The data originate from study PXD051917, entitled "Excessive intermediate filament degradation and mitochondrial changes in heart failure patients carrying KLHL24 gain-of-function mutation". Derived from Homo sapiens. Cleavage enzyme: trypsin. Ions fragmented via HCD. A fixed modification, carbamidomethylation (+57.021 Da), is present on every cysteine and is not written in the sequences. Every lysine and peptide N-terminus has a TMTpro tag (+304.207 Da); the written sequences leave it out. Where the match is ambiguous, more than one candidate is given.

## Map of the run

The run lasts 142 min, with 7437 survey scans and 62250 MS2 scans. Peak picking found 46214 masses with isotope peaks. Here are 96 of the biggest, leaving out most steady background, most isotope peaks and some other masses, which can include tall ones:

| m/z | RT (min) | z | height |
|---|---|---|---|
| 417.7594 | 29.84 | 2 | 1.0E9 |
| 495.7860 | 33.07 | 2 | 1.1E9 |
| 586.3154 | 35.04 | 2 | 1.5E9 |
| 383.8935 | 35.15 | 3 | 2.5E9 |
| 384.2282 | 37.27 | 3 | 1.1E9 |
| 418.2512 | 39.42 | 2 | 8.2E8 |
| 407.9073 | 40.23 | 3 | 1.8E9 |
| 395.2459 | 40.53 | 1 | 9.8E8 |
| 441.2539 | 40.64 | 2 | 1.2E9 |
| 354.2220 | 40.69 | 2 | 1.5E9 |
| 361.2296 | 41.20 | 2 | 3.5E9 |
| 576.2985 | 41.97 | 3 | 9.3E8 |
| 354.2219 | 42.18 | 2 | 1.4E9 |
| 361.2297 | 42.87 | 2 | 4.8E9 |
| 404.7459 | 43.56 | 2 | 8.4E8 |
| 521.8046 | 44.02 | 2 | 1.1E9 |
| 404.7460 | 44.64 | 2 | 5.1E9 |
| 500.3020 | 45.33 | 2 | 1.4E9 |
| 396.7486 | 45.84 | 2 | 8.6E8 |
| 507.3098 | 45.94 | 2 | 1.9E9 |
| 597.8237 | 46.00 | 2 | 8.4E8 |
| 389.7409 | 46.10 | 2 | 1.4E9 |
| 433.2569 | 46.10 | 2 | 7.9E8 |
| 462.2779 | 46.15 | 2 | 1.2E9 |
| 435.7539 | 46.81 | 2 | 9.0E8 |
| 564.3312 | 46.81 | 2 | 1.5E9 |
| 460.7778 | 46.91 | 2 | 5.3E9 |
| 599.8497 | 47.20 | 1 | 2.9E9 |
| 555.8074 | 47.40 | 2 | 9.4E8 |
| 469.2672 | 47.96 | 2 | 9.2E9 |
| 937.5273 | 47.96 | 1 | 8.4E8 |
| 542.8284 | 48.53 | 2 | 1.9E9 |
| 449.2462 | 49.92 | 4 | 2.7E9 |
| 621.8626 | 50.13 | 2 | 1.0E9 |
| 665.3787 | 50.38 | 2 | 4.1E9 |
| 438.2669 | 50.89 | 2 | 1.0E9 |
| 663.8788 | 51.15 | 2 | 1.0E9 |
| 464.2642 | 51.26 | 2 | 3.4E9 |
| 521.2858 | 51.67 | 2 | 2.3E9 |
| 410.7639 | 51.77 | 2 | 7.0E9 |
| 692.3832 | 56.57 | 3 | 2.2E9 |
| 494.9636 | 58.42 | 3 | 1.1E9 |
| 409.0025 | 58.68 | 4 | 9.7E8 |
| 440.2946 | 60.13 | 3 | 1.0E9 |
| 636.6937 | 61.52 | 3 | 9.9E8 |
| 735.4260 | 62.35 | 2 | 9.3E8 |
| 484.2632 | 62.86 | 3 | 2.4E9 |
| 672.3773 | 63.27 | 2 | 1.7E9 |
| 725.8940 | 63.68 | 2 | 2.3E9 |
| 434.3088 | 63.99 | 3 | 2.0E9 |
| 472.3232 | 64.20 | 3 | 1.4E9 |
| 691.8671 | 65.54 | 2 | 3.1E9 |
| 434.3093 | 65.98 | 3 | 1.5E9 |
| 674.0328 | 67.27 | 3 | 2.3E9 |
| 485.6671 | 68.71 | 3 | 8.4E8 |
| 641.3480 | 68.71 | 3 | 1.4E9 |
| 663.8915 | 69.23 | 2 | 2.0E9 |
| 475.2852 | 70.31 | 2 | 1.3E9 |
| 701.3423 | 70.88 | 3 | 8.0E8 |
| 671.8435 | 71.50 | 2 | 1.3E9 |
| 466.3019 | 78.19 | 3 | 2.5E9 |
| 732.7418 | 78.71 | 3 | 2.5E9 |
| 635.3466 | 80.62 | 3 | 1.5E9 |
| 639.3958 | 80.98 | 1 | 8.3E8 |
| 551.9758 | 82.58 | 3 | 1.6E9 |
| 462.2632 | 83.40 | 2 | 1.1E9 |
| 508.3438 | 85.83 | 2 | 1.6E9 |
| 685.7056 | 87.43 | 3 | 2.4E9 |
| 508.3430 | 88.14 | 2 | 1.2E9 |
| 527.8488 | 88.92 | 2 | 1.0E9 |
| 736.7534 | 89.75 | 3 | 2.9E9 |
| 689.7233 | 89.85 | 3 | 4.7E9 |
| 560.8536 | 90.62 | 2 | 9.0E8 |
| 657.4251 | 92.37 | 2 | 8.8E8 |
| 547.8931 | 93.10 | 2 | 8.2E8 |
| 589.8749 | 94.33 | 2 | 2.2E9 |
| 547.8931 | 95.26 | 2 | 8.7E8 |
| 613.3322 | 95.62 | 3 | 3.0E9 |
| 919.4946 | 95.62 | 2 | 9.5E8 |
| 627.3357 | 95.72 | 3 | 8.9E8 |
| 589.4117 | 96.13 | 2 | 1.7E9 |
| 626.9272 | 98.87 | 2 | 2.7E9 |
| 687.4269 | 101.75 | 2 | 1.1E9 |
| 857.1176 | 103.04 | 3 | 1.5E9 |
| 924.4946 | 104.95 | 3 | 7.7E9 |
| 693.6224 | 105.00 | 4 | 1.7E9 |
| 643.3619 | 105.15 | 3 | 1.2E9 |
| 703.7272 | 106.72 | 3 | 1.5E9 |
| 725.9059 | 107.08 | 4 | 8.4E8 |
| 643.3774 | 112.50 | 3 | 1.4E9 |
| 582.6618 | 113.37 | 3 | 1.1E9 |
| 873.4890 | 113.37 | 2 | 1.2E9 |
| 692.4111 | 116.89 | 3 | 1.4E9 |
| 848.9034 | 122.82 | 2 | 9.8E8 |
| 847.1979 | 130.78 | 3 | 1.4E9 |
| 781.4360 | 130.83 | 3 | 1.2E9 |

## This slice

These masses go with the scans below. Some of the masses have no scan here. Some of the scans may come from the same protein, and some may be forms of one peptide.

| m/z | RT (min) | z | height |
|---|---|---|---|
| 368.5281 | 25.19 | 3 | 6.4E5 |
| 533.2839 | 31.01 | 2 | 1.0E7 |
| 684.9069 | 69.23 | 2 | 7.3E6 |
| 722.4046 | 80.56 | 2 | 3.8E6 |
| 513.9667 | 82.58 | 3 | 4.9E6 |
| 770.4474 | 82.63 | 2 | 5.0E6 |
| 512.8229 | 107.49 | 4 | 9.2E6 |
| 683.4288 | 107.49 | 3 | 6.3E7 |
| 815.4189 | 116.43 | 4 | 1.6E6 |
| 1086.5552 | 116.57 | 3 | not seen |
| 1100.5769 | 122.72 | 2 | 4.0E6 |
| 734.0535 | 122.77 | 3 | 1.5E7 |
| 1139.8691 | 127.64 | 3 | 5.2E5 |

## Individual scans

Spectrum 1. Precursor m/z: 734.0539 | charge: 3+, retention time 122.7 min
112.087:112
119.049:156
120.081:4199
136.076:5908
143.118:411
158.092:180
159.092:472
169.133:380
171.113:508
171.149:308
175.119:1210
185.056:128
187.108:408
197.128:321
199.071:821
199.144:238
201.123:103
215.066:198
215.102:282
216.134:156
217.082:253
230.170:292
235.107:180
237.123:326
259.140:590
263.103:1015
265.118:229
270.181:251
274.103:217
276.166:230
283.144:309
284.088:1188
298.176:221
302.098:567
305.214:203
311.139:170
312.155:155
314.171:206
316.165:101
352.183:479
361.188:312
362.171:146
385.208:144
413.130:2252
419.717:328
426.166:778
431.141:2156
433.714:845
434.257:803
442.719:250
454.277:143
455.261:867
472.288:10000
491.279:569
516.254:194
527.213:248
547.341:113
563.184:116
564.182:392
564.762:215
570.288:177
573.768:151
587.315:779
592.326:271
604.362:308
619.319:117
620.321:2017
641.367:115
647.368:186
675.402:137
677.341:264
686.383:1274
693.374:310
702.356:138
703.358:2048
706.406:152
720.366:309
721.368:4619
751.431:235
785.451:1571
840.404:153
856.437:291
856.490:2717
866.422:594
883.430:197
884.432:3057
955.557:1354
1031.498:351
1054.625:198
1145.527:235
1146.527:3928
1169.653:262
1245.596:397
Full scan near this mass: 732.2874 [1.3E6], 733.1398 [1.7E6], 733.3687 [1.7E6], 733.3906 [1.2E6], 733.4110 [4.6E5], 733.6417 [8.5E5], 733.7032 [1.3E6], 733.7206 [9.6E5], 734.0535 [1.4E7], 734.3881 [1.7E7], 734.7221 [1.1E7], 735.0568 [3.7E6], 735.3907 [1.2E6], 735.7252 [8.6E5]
Plausible peptides:
* EGETYFDVVAVVDPVTR (firm, 99%)
Peak assignments:
* 112.087 = imm R-NH3
* 120.081 = imm F
* 136.076 = imm Y
* 143.118 = int. VA-CO
* 158.092 = y1-NH3
* 169.133 = int. PV-CO
* 171.113 = int. VA
* 171.149 = int. VV-CO
* 175.119 = y1
* 187.108 = int. DV-CO
* 197.128 = int. PV
* 199.144 = int. VV
* 201.123 = int. VT
* 215.102 = int. DV
* 235.107 = int. FD-CO
* 237.123 = int. TY-CO
* 259.140 = y2-NH3
* 263.103 = int. FD
* 265.118 = int. TY
* 270.181 = int. VVA
* 276.166 = y2
* 283.144 = int. YF-CO
* 298.176 = int. PVT
* 305.214 = tag ion
* 311.139 = int. YF
* 312.155 = int. VDP
* 314.171 = int. DVV
* 362.171 = int. FDV
* 385.208 = int. DVVA
* 426.166 = int. YFD
* 434.257 = b1
* 454.277 = y4-H2O
* 455.261 = y4-NH3
* 472.288 = y4
* 491.279 = b2
* 527.213 = int. TYFD
* 570.288 = y5-NH3
* 587.315 = y5
* 592.326 = a3
* 620.321 = b3
* 686.383 = y6
* 693.374 = a4
* 703.358 = b4-H2O
* 721.368 = b4
* 785.451 = y7
* 856.437 = a5
* 856.490 = y8
* 866.422 = b5-H2O
* 884.432 = b5
* 955.557 = y9
* 1031.498 = b6
* 1054.625 = y10
* 1146.527 = b7
* 1169.653 = y11
* 1245.596 = b8

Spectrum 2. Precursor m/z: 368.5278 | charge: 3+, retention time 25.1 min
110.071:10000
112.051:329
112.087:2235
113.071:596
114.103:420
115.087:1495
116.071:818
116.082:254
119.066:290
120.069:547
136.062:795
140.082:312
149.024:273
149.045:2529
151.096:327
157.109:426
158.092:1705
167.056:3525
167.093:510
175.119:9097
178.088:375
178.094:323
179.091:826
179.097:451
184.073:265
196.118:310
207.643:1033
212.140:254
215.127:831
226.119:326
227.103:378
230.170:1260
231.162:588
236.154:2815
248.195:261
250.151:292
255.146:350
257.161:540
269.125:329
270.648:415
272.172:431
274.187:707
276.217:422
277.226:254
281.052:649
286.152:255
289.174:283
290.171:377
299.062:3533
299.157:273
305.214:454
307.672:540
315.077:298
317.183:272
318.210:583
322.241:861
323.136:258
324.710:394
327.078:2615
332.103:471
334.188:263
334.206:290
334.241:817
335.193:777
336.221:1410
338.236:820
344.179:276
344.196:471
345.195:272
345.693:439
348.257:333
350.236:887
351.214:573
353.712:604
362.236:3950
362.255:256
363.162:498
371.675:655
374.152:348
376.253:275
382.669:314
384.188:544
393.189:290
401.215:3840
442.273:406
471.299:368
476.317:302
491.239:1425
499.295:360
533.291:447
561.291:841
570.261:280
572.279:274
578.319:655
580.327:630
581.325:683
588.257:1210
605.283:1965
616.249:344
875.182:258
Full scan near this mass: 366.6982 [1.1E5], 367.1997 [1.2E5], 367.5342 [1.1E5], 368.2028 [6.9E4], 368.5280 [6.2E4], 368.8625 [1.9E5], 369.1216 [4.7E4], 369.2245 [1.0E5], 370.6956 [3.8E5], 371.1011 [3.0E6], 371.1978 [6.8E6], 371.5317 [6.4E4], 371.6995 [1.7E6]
Plausible peptides:
* GHNGCVR (fair, 70%)
* something else (speculative, 30%)
Peak assignments:
* 110.071 = imm H
* 112.087 = imm R-NH3
* 157.109 = y1-H2O
* 158.092 = y1-NH3
* 175.119 = y1
* 250.151 = b2 2+
* 257.161 = y2-NH3
* 274.187 = y2
* 305.214 = tag ion
* 332.103 = int. NGC
* 334.241 = a1
* 362.236 = b1
* 363.162 = y6-NH3 2+
* 371.675 = y6 2+
* 471.299 = a2
* 491.239 = y4
* 499.295 = b2
* 588.257 = y5-NH3
* 605.283 = y5

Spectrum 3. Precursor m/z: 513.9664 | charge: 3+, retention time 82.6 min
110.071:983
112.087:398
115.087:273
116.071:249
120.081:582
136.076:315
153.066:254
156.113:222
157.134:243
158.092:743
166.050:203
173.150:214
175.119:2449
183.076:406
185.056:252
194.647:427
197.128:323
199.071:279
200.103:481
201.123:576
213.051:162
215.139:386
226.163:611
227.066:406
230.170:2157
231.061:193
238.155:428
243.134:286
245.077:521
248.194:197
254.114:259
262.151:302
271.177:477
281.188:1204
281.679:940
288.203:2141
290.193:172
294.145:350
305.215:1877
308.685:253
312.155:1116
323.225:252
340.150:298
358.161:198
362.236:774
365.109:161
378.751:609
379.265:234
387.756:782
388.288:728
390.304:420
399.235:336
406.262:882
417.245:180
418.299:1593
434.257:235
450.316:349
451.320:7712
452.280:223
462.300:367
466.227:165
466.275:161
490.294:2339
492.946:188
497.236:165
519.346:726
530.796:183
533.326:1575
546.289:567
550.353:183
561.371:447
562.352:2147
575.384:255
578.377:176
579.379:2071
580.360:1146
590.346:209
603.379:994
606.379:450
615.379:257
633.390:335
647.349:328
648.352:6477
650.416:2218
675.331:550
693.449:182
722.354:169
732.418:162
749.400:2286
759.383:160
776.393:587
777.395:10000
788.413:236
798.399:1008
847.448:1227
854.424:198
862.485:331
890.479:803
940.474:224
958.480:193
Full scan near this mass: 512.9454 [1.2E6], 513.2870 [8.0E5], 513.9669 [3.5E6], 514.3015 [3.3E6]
Plausible peptides:
* LDDEIAQK (firm, 99%)
Peak assignments:
* 200.103 = int. AQ
* 215.139 = int. EI-CO
* 226.163 = y1 2+
* 227.066 = int. DE-H2O
* 231.061 = int. DD
* 243.134 = int. EI
* 245.077 = int. DE
* 281.679 = y2-NH3 2+
* 290.193 = y2 2+
* 305.215 = tag ion
* 340.150 = int. DEI-H2O
* 358.161 = int. DEI
* 390.304 = a1
* 418.299 = b1
* 451.320 = y1
* 533.326 = b2
* 561.371 = y2-H2O
* 562.352 = y2-NH3
* 579.379 = y2
* 633.390 = y3-NH3
* 648.352 = b3
* 650.416 = y3
* 749.400 = a4
* 759.383 = b4-H2O
* 777.395 = b4
* 862.485 = a5
* 890.479 = b5

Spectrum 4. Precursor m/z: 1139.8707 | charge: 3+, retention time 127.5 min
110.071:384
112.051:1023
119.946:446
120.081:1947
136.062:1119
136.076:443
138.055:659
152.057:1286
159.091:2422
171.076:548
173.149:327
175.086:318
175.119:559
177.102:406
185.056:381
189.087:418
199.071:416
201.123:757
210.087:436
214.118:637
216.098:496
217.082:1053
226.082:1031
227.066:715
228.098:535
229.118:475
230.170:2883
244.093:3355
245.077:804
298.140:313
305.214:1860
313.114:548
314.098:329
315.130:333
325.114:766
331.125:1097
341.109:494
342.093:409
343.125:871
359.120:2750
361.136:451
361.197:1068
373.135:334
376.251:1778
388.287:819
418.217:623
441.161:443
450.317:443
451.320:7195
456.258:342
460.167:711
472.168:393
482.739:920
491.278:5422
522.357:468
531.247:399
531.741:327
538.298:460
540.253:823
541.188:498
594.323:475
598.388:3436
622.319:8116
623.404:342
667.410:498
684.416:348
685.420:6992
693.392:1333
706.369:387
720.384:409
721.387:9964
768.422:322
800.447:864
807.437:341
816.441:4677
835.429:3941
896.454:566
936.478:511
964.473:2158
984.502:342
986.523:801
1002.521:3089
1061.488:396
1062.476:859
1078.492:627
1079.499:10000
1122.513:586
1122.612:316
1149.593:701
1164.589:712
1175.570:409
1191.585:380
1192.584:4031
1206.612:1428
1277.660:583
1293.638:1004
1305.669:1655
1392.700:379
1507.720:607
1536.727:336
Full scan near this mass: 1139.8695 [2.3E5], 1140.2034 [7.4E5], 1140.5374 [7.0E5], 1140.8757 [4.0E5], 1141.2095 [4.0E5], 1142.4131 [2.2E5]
Plausible peptides:
* ADMVNEDLLSDGTSENESGFW[Oxidation]DSFK (fair, 65%)
* something else (speculative, 35%)
Peak assignments:
* 120.081 = imm F
* 159.091 = imm W
* 171.076 = int. TS-H2O
* 189.087 = int. TS
* 199.071 = int. SE-H2O
* 201.123 = int. LS
* 214.118 = int. VN
* 216.098 = int. NE-CO
* 217.082 = int. SE
* 226.082 = int. NE-H2O
* 227.066 = int. ED-H2O
* 229.118 = int. DL
* 244.093 = int. NE
* 245.077 = int. ED
* 305.214 = tag ion
* 313.114 = int. SEN-H2O
* 331.125 = int. SEN
* 341.109 = int. NED-H2O
* 359.120 = int. NED
* 361.136 = int. SDGT
* 373.135 = int. ENE
* 376.251 = b1
* 451.320 = y1
* 460.167 = int. SENE
* 491.278 = b2
* 594.323 = a3
* 598.388 = y2
* 622.319 = b3
* 667.410 = y3-H2O
* 685.420 = y3
* 693.392 = a4
* 721.387 = b4
* 800.447 = y4
* 807.437 = a5
* 835.429 = b5
* 936.478 = a6
* 964.473 = b6
* 984.502 = y5-H2O
* 1002.521 = y5
* 1061.488 = b7-H2O
* 1062.476 = b7-NH3
* 1079.499 = b7
* 1149.593 = y6
* 1164.589 = a8
* 1192.584 = b8
* 1206.612 = y7
* 1293.638 = y8
* 1305.669 = b9
* 1392.700 = b10
* 1507.720 = b11
* 1536.727 = y10

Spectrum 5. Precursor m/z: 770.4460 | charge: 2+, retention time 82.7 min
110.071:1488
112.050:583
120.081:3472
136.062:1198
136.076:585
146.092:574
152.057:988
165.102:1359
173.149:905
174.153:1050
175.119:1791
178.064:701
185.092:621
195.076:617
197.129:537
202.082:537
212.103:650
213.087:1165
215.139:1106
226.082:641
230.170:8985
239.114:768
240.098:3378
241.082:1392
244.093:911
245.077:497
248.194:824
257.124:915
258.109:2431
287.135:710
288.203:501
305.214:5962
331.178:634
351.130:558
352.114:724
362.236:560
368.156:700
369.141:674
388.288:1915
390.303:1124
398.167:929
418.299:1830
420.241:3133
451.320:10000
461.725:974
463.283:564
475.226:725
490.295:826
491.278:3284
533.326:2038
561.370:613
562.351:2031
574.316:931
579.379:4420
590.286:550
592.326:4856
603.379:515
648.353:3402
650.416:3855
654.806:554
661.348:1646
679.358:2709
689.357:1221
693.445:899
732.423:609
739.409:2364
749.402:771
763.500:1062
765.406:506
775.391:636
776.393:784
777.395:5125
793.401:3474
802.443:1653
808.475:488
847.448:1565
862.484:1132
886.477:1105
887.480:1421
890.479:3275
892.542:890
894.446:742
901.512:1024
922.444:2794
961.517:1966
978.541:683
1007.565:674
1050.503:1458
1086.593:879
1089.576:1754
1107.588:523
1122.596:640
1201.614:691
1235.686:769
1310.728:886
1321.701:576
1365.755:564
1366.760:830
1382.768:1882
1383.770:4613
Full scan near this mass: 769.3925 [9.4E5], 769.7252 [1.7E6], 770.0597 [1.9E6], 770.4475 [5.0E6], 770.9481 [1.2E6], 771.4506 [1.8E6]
Same neutral mass as scan 3, at another charge and at about the same time. Shared peaks include scan 3's b1, b2, b3, b4, b5, y1, y2 and y3.
Plausible peptides:
* LDDEIAQK (firm, 99%)
Peak assignments:
* 305.214 = tag ion
* 390.303 = a1
* 418.299 = b1
* 451.320 = y1
* 533.326 = b2
* 561.370 = y2-H2O
* 562.351 = y2-NH3
* 579.379 = y2
* 648.353 = b3
* 650.416 = y3
* 749.402 = a4
* 763.500 = y4
* 777.395 = b4
* 862.484 = a5
* 890.479 = b5
* 892.542 = y5
* 961.517 = b6
* 1007.565 = y6
* 1089.576 = b7
* 1122.596 = y7

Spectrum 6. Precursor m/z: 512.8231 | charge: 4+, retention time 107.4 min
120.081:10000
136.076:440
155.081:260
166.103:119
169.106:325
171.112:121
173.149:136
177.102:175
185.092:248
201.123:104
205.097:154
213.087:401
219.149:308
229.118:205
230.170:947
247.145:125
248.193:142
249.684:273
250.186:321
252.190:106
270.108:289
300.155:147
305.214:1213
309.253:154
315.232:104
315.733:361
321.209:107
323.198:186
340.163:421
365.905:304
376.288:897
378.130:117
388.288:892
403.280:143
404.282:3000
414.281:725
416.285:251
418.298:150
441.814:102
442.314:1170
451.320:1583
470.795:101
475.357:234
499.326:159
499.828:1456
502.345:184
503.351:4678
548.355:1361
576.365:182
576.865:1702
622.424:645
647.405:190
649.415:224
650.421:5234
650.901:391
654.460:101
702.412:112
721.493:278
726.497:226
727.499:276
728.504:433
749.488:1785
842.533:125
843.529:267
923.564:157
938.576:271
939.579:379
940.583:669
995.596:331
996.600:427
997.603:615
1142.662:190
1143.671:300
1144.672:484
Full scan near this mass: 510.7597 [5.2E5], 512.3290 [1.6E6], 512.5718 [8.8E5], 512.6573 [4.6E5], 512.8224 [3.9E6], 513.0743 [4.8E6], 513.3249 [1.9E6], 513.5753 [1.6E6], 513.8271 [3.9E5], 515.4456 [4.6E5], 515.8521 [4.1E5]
Plausible peptides:
* VVFVFGPDKK (firm, 99%)
Peak assignments:
* 120.081 = imm F
* 155.081 = int. GP
* 177.102 = int. FG-CO
* 185.092 = int. PD-CO
* 205.097 = int. FG
* 213.087 = int. PD
* 219.149 = int. VF-CO
* 247.145 = int. VF
* 270.108 = int. GPD
* 305.214 = tag ion
* 365.905 = y4 3+
* 376.288 = a1
* 404.282 = b1
* 442.314 = y2 2+
* 451.320 = y1
* 475.357 = a2
* 499.828 = y3 2+
* 503.351 = b2
* 548.355 = y4 2+
* 576.865 = y5 2+
* 622.424 = a3
* 650.421 = b3
* 702.412 = int. GPDK
* 721.493 = a4
* 749.488 = b4

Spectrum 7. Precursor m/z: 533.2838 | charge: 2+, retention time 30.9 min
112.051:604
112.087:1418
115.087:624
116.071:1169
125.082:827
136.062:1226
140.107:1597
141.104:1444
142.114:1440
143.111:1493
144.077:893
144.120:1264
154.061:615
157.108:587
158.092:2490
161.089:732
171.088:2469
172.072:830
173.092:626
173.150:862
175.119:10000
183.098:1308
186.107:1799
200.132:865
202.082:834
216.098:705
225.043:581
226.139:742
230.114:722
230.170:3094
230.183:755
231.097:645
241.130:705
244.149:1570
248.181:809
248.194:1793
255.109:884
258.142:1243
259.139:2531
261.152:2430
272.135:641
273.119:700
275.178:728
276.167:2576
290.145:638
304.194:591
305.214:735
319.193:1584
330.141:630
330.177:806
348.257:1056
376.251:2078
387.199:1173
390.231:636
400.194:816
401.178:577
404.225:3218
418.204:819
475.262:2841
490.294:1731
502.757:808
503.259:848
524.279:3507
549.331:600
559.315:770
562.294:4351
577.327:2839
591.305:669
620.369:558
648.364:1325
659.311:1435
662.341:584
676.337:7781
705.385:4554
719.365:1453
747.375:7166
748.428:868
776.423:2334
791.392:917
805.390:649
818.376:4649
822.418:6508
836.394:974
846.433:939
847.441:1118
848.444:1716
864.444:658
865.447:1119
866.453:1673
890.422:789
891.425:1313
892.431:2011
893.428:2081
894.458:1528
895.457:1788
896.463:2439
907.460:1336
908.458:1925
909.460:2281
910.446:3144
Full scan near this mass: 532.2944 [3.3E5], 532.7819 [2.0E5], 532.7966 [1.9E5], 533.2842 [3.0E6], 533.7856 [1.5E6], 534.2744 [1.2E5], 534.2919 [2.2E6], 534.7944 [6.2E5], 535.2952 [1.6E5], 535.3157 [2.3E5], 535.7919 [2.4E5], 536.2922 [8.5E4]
Plausible peptides:
* GSQAQDR (good, 85%)
* something else (speculative, 15%)
Peak assignments:
* 112.087 = imm R-NH3
* 157.108 = y1-H2O
* 158.092 = y1-NH3
* 175.119 = y1
* 272.135 = y2-H2O
* 273.119 = y2-NH3
* 290.145 = y2
* 305.214 = tag ion
* 400.194 = y3-H2O
* 401.178 = y3-NH3
* 418.204 = y3
* 524.279 = prec-H2O 2+
* 549.331 = a3
* 559.315 = b3-H2O
* 577.327 = b3
* 620.369 = a4
* 648.364 = b4
* 748.428 = a5
* 776.423 = b5

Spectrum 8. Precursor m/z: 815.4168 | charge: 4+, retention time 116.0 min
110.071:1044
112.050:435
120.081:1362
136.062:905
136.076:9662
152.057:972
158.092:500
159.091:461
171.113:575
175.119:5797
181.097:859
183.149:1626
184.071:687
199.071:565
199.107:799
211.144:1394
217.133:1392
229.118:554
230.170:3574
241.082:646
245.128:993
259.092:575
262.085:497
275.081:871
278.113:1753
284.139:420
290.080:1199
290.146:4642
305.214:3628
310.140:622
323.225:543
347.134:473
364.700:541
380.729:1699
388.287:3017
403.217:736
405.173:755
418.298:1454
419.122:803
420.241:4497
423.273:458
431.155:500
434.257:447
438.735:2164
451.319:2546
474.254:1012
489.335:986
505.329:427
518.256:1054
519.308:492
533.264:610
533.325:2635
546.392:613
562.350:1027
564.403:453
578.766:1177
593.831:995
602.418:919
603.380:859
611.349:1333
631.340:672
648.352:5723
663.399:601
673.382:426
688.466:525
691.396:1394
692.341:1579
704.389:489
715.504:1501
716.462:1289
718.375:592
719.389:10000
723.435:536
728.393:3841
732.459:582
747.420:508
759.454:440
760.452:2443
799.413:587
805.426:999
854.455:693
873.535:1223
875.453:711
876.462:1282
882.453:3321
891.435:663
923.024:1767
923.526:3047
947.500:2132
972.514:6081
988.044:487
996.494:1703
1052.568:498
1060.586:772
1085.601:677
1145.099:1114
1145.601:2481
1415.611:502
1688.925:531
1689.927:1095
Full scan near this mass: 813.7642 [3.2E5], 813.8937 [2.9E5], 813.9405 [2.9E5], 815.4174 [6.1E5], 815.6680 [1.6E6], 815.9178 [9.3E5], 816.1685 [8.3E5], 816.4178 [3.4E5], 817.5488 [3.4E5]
Plausible peptides:
* DIN[Deamidated]AYNCEEPTEKLPFPIIDDR (firm, 99%)
Peak assignments:
* 120.081 = imm F
* 136.076 = imm Y
* 158.092 = y1-NH3
* 171.113 = int. PT-CO
* 175.119 = y1
* 181.097 = int. PT-H2O
* 183.149 = int. LP-CO
* 199.107 = int. PT
* 211.144 = int. LP
* 217.133 = int. PF-CO
* 229.118 = int. IN[Deamidated]
* 241.082 = int. EE-H2O
* 245.128 = int. PF
* 259.092 = int. EE
* 262.085 = int. CE-CO
* 275.081 = int. NC
* 278.113 = int. YN
* 290.080 = int. CE
* 290.146 = y2
* 305.214 = tag ion
* 364.700 = y6 2+
* 405.173 = y3
* 419.122 = int. CEE
* 420.241 = b1
* 505.329 = a2
* 518.256 = y4
* 533.325 = b2
* 546.392 = int. KL
* 562.350 = int. EK
* 631.340 = y5
* 648.352 = b3
* 663.399 = int. TEK
* 691.396 = a4
* 719.389 = b4
* 728.393 = y6
* 759.454 = y10 2+
* 760.452 = int. PTEK
* 854.455 = a5
* 873.535 = int. PTEKL
* 875.453 = y7
* 882.453 = b5
* 923.024 = y13 2+
* 923.526 = y13 2+ isotope
* 972.514 = y8
* 996.494 = b6
* 1085.601 = y9

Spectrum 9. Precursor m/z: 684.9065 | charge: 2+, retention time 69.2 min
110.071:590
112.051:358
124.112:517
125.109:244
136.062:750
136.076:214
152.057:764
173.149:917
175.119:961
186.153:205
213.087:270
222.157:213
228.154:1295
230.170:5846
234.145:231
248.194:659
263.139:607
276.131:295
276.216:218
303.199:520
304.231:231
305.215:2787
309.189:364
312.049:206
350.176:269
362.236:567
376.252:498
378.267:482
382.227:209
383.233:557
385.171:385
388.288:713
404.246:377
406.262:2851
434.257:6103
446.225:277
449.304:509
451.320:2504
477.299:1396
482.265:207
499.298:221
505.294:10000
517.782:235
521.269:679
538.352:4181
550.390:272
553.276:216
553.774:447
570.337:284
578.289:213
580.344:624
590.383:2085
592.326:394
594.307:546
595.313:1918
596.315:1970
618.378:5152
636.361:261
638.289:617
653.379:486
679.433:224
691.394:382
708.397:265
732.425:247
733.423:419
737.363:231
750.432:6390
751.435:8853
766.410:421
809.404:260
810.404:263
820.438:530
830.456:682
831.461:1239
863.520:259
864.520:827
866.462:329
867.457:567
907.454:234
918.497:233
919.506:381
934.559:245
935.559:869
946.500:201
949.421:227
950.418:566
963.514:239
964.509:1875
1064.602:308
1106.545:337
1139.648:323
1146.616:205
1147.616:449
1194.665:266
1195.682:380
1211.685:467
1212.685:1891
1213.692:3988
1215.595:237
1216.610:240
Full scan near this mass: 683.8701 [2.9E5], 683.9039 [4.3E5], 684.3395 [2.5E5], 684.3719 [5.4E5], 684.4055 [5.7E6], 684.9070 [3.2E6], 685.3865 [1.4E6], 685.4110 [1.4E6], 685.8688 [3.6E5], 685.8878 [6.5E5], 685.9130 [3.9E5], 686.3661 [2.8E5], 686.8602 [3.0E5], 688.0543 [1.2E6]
Plausible peptides:
* EAIPDSK picked at isotope +1 (firm, 99%)
Peak assignments:
* 213.087 = int. PD
* 305.215 = tag ion
* 406.262 = a1
* 434.257 = b1
* 451.320 = y1
* 477.299 = a2
* 505.294 = b2
* 538.352 = y2
* 590.383 = a3
* 618.378 = b3
* 653.379 = y3
* 732.425 = y4-H2O
* 733.423 = y4-H2O isotope
* 750.432 = y4
* 751.435 = y4 isotope
* 830.456 = b5
* 831.461 = b5 isotope
* 863.520 = y5
* 864.520 = y5 isotope
* 934.559 = y6
* 935.559 = y6 isotope

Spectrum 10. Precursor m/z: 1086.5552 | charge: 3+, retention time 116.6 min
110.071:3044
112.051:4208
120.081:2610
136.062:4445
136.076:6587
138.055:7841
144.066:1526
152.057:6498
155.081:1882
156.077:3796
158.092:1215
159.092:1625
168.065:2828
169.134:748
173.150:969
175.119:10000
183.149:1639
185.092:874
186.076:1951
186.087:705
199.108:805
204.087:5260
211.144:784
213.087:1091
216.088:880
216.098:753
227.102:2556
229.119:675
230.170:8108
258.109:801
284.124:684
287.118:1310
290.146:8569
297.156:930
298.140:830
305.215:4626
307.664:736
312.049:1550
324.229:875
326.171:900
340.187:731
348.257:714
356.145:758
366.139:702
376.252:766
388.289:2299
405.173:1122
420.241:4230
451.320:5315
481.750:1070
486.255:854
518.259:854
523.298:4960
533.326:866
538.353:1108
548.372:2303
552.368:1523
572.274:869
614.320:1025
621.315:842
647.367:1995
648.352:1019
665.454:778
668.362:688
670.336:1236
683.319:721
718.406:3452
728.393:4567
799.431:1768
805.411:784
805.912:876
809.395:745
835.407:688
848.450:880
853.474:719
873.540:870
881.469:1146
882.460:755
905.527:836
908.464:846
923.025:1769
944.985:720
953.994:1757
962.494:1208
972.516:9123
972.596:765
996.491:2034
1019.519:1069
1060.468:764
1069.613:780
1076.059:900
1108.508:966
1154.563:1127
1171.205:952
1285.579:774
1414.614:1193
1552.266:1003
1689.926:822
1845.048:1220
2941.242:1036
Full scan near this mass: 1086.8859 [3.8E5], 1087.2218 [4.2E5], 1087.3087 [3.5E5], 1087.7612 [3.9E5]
Relative to scan 8, this peptide measures about 0.99 Da lighter. The peaks in common include scan 8's b2, y1, y2, y3, y4, y6, y8 and y13 2+. Moved by the same mass: scan 8's b3 to 647.367, b4 to 718.406, b5 to 881.469.
Plausible peptides:
* DINAYNCEEPTEKLPFPIIDDR (firm, 99%)
Peak assignments:
* 120.081 = imm F
* 136.076 = imm Y
* 158.092 = y1-NH3
* 175.119 = y1
* 290.146 = y2
* 305.215 = tag ion
* 307.664 = y5-NH3 2+
* 324.229 = int. PII
* 356.145 = int. EEP
* 405.173 = y3
* 420.241 = b1
* 518.259 = y4
* 533.326 = b2
* 614.320 = y5-NH3
* 647.367 = b3
* 718.406 = b4
* 728.393 = y6
* 853.474 = a5
* 873.540 = int. PTEKL
* 881.469 = b5
* 923.025 = y13 2+
* 972.516 = y8
* 1845.048 = y13

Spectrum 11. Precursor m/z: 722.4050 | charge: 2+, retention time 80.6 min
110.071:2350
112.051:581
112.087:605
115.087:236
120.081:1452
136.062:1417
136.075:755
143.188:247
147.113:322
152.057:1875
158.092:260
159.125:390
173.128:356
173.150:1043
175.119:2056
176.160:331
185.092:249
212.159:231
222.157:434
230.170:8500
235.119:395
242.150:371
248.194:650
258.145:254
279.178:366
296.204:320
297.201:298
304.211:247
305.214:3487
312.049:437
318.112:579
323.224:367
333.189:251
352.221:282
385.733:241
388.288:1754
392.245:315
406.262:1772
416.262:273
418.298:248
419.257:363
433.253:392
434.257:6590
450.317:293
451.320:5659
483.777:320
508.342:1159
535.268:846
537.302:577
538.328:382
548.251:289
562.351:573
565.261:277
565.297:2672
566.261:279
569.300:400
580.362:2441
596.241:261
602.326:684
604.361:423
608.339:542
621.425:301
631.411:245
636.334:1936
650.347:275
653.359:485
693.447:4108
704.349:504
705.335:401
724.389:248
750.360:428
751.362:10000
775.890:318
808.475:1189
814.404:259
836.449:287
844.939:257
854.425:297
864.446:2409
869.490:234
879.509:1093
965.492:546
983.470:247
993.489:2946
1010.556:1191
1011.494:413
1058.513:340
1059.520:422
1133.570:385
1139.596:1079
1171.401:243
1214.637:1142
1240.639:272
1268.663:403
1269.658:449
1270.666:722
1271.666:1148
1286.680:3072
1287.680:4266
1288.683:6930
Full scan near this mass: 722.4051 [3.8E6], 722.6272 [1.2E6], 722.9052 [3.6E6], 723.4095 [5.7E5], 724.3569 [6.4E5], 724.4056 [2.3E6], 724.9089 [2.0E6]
Plausible peptides:
* EMADLEK (firm, 99%)
Peak assignments:
* 305.214 = tag ion
* 318.112 = int. MAD
* 406.262 = a1
* 434.257 = b1
* 451.320 = y1
* 537.302 = a2
* 562.351 = y2-H2O
* 565.297 = b2
* 580.362 = y2
* 608.339 = a3
* 636.334 = b3
* 693.447 = y3
* 751.362 = b4
* 808.475 = y4
* 836.449 = a5
* 864.446 = b5
* 879.509 = y5
* 965.492 = a6
* 993.489 = b6
* 1010.556 = y6

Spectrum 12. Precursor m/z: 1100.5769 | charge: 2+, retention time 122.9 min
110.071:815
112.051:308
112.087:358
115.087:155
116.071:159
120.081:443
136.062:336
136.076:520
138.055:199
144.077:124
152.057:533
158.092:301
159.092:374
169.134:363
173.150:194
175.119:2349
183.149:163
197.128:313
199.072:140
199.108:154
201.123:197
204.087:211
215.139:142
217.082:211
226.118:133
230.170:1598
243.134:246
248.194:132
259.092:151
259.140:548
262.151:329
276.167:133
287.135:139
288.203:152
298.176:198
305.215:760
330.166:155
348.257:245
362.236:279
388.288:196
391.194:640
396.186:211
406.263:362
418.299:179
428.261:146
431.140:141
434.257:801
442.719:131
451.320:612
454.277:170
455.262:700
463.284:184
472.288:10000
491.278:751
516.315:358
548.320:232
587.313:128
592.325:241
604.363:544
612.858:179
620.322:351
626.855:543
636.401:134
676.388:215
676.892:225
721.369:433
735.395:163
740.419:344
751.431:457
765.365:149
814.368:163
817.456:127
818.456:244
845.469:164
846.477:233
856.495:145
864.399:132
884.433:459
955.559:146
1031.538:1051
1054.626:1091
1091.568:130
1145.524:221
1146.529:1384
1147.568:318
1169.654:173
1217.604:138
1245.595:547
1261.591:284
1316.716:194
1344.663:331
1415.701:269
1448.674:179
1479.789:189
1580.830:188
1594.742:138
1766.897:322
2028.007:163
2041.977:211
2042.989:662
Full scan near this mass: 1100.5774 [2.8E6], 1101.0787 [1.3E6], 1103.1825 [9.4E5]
The same neutral mass as scan 1, in a different charge state and at about the same time. Shared peaks include scan 1's y1, y2, y4, y5, y8, y9, y10 and y11.
Plausible peptides:
* EGETYFDVVAVVDPVTR (firm, 99%)
Peak assignments:
* 112.087 = imm R-NH3
* 120.081 = imm F
* 136.076 = imm Y
* 158.092 = y1-NH3
* 169.134 = int. PV-CO
* 175.119 = y1
* 197.128 = int. PV
* 201.123 = int. VT
* 259.140 = y2-NH3
* 276.167 = y2
* 298.176 = int. PVT
* 305.215 = tag ion
* 406.263 = a1
* 434.257 = b1
* 454.277 = y4-H2O
* 455.262 = y4-NH3
* 463.284 = a2
* 472.288 = y4
* 491.278 = b2
* 587.313 = y5
* 592.325 = a3
* 620.322 = b3
* 721.369 = b4
* 856.495 = y8
* 884.433 = b5
* 955.559 = y9
* 1054.626 = y10
* 1091.568 = prec-H2O 2+
* 1146.529 = b7
* 1169.654 = y11
* 1217.604 = a8
* 1245.595 = b8
* 1316.716 = y12
* 1344.663 = b9
* 1415.701 = b10
* 1479.789 = y13
* 1580.830 = y14
* 1766.897 = y16

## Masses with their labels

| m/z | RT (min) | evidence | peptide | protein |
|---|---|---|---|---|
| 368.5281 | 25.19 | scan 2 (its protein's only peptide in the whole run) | GHNGCVR (uncertain) | APAF1, if the peptide is right (rests on one peptide) |
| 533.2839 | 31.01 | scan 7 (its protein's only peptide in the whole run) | GSQAQDR | ABCB1 (rests on one peptide) |
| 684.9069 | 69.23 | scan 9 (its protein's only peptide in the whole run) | EAIPDSK picked at isotope +1 | RSPO3 (rests on one peptide) |
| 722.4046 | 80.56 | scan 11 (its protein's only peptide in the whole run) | EMADLEK | COMMD5 (rests on one peptide) |
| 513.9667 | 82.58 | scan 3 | LDDEIAQK | MYH11 |
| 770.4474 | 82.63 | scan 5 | LDDEIAQK | MYH11 |
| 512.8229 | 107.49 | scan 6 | VVFVFGPDKK | PRDX6 |
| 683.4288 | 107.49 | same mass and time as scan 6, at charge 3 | VVFVFGPDKK | PRDX6 |
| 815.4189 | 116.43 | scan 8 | DIN[Deamidated]AYNCEEPTEKLPFPIIDDR | PRDX6 |
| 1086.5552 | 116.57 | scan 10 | DINAYNCEEPTEKLPFPIIDDR | PRDX6 |
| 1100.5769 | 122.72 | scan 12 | EGETYFDVVAVVDPVTR | UGGT1 |
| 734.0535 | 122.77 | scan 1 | EGETYFDVVAVVDPVTR | UGGT1 |
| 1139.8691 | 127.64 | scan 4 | ADMVNEDLLSDGTSENESGFW[Oxidation]DSFK (uncertain) | UGGT1, if the peptide is right |

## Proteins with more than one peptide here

- Scans 6, 8 and 10: 2 peptides of Peroxiredoxin-6 (PRDX6, P30041). These scans cover residues 85-106 and 133-142 of its 224 residues.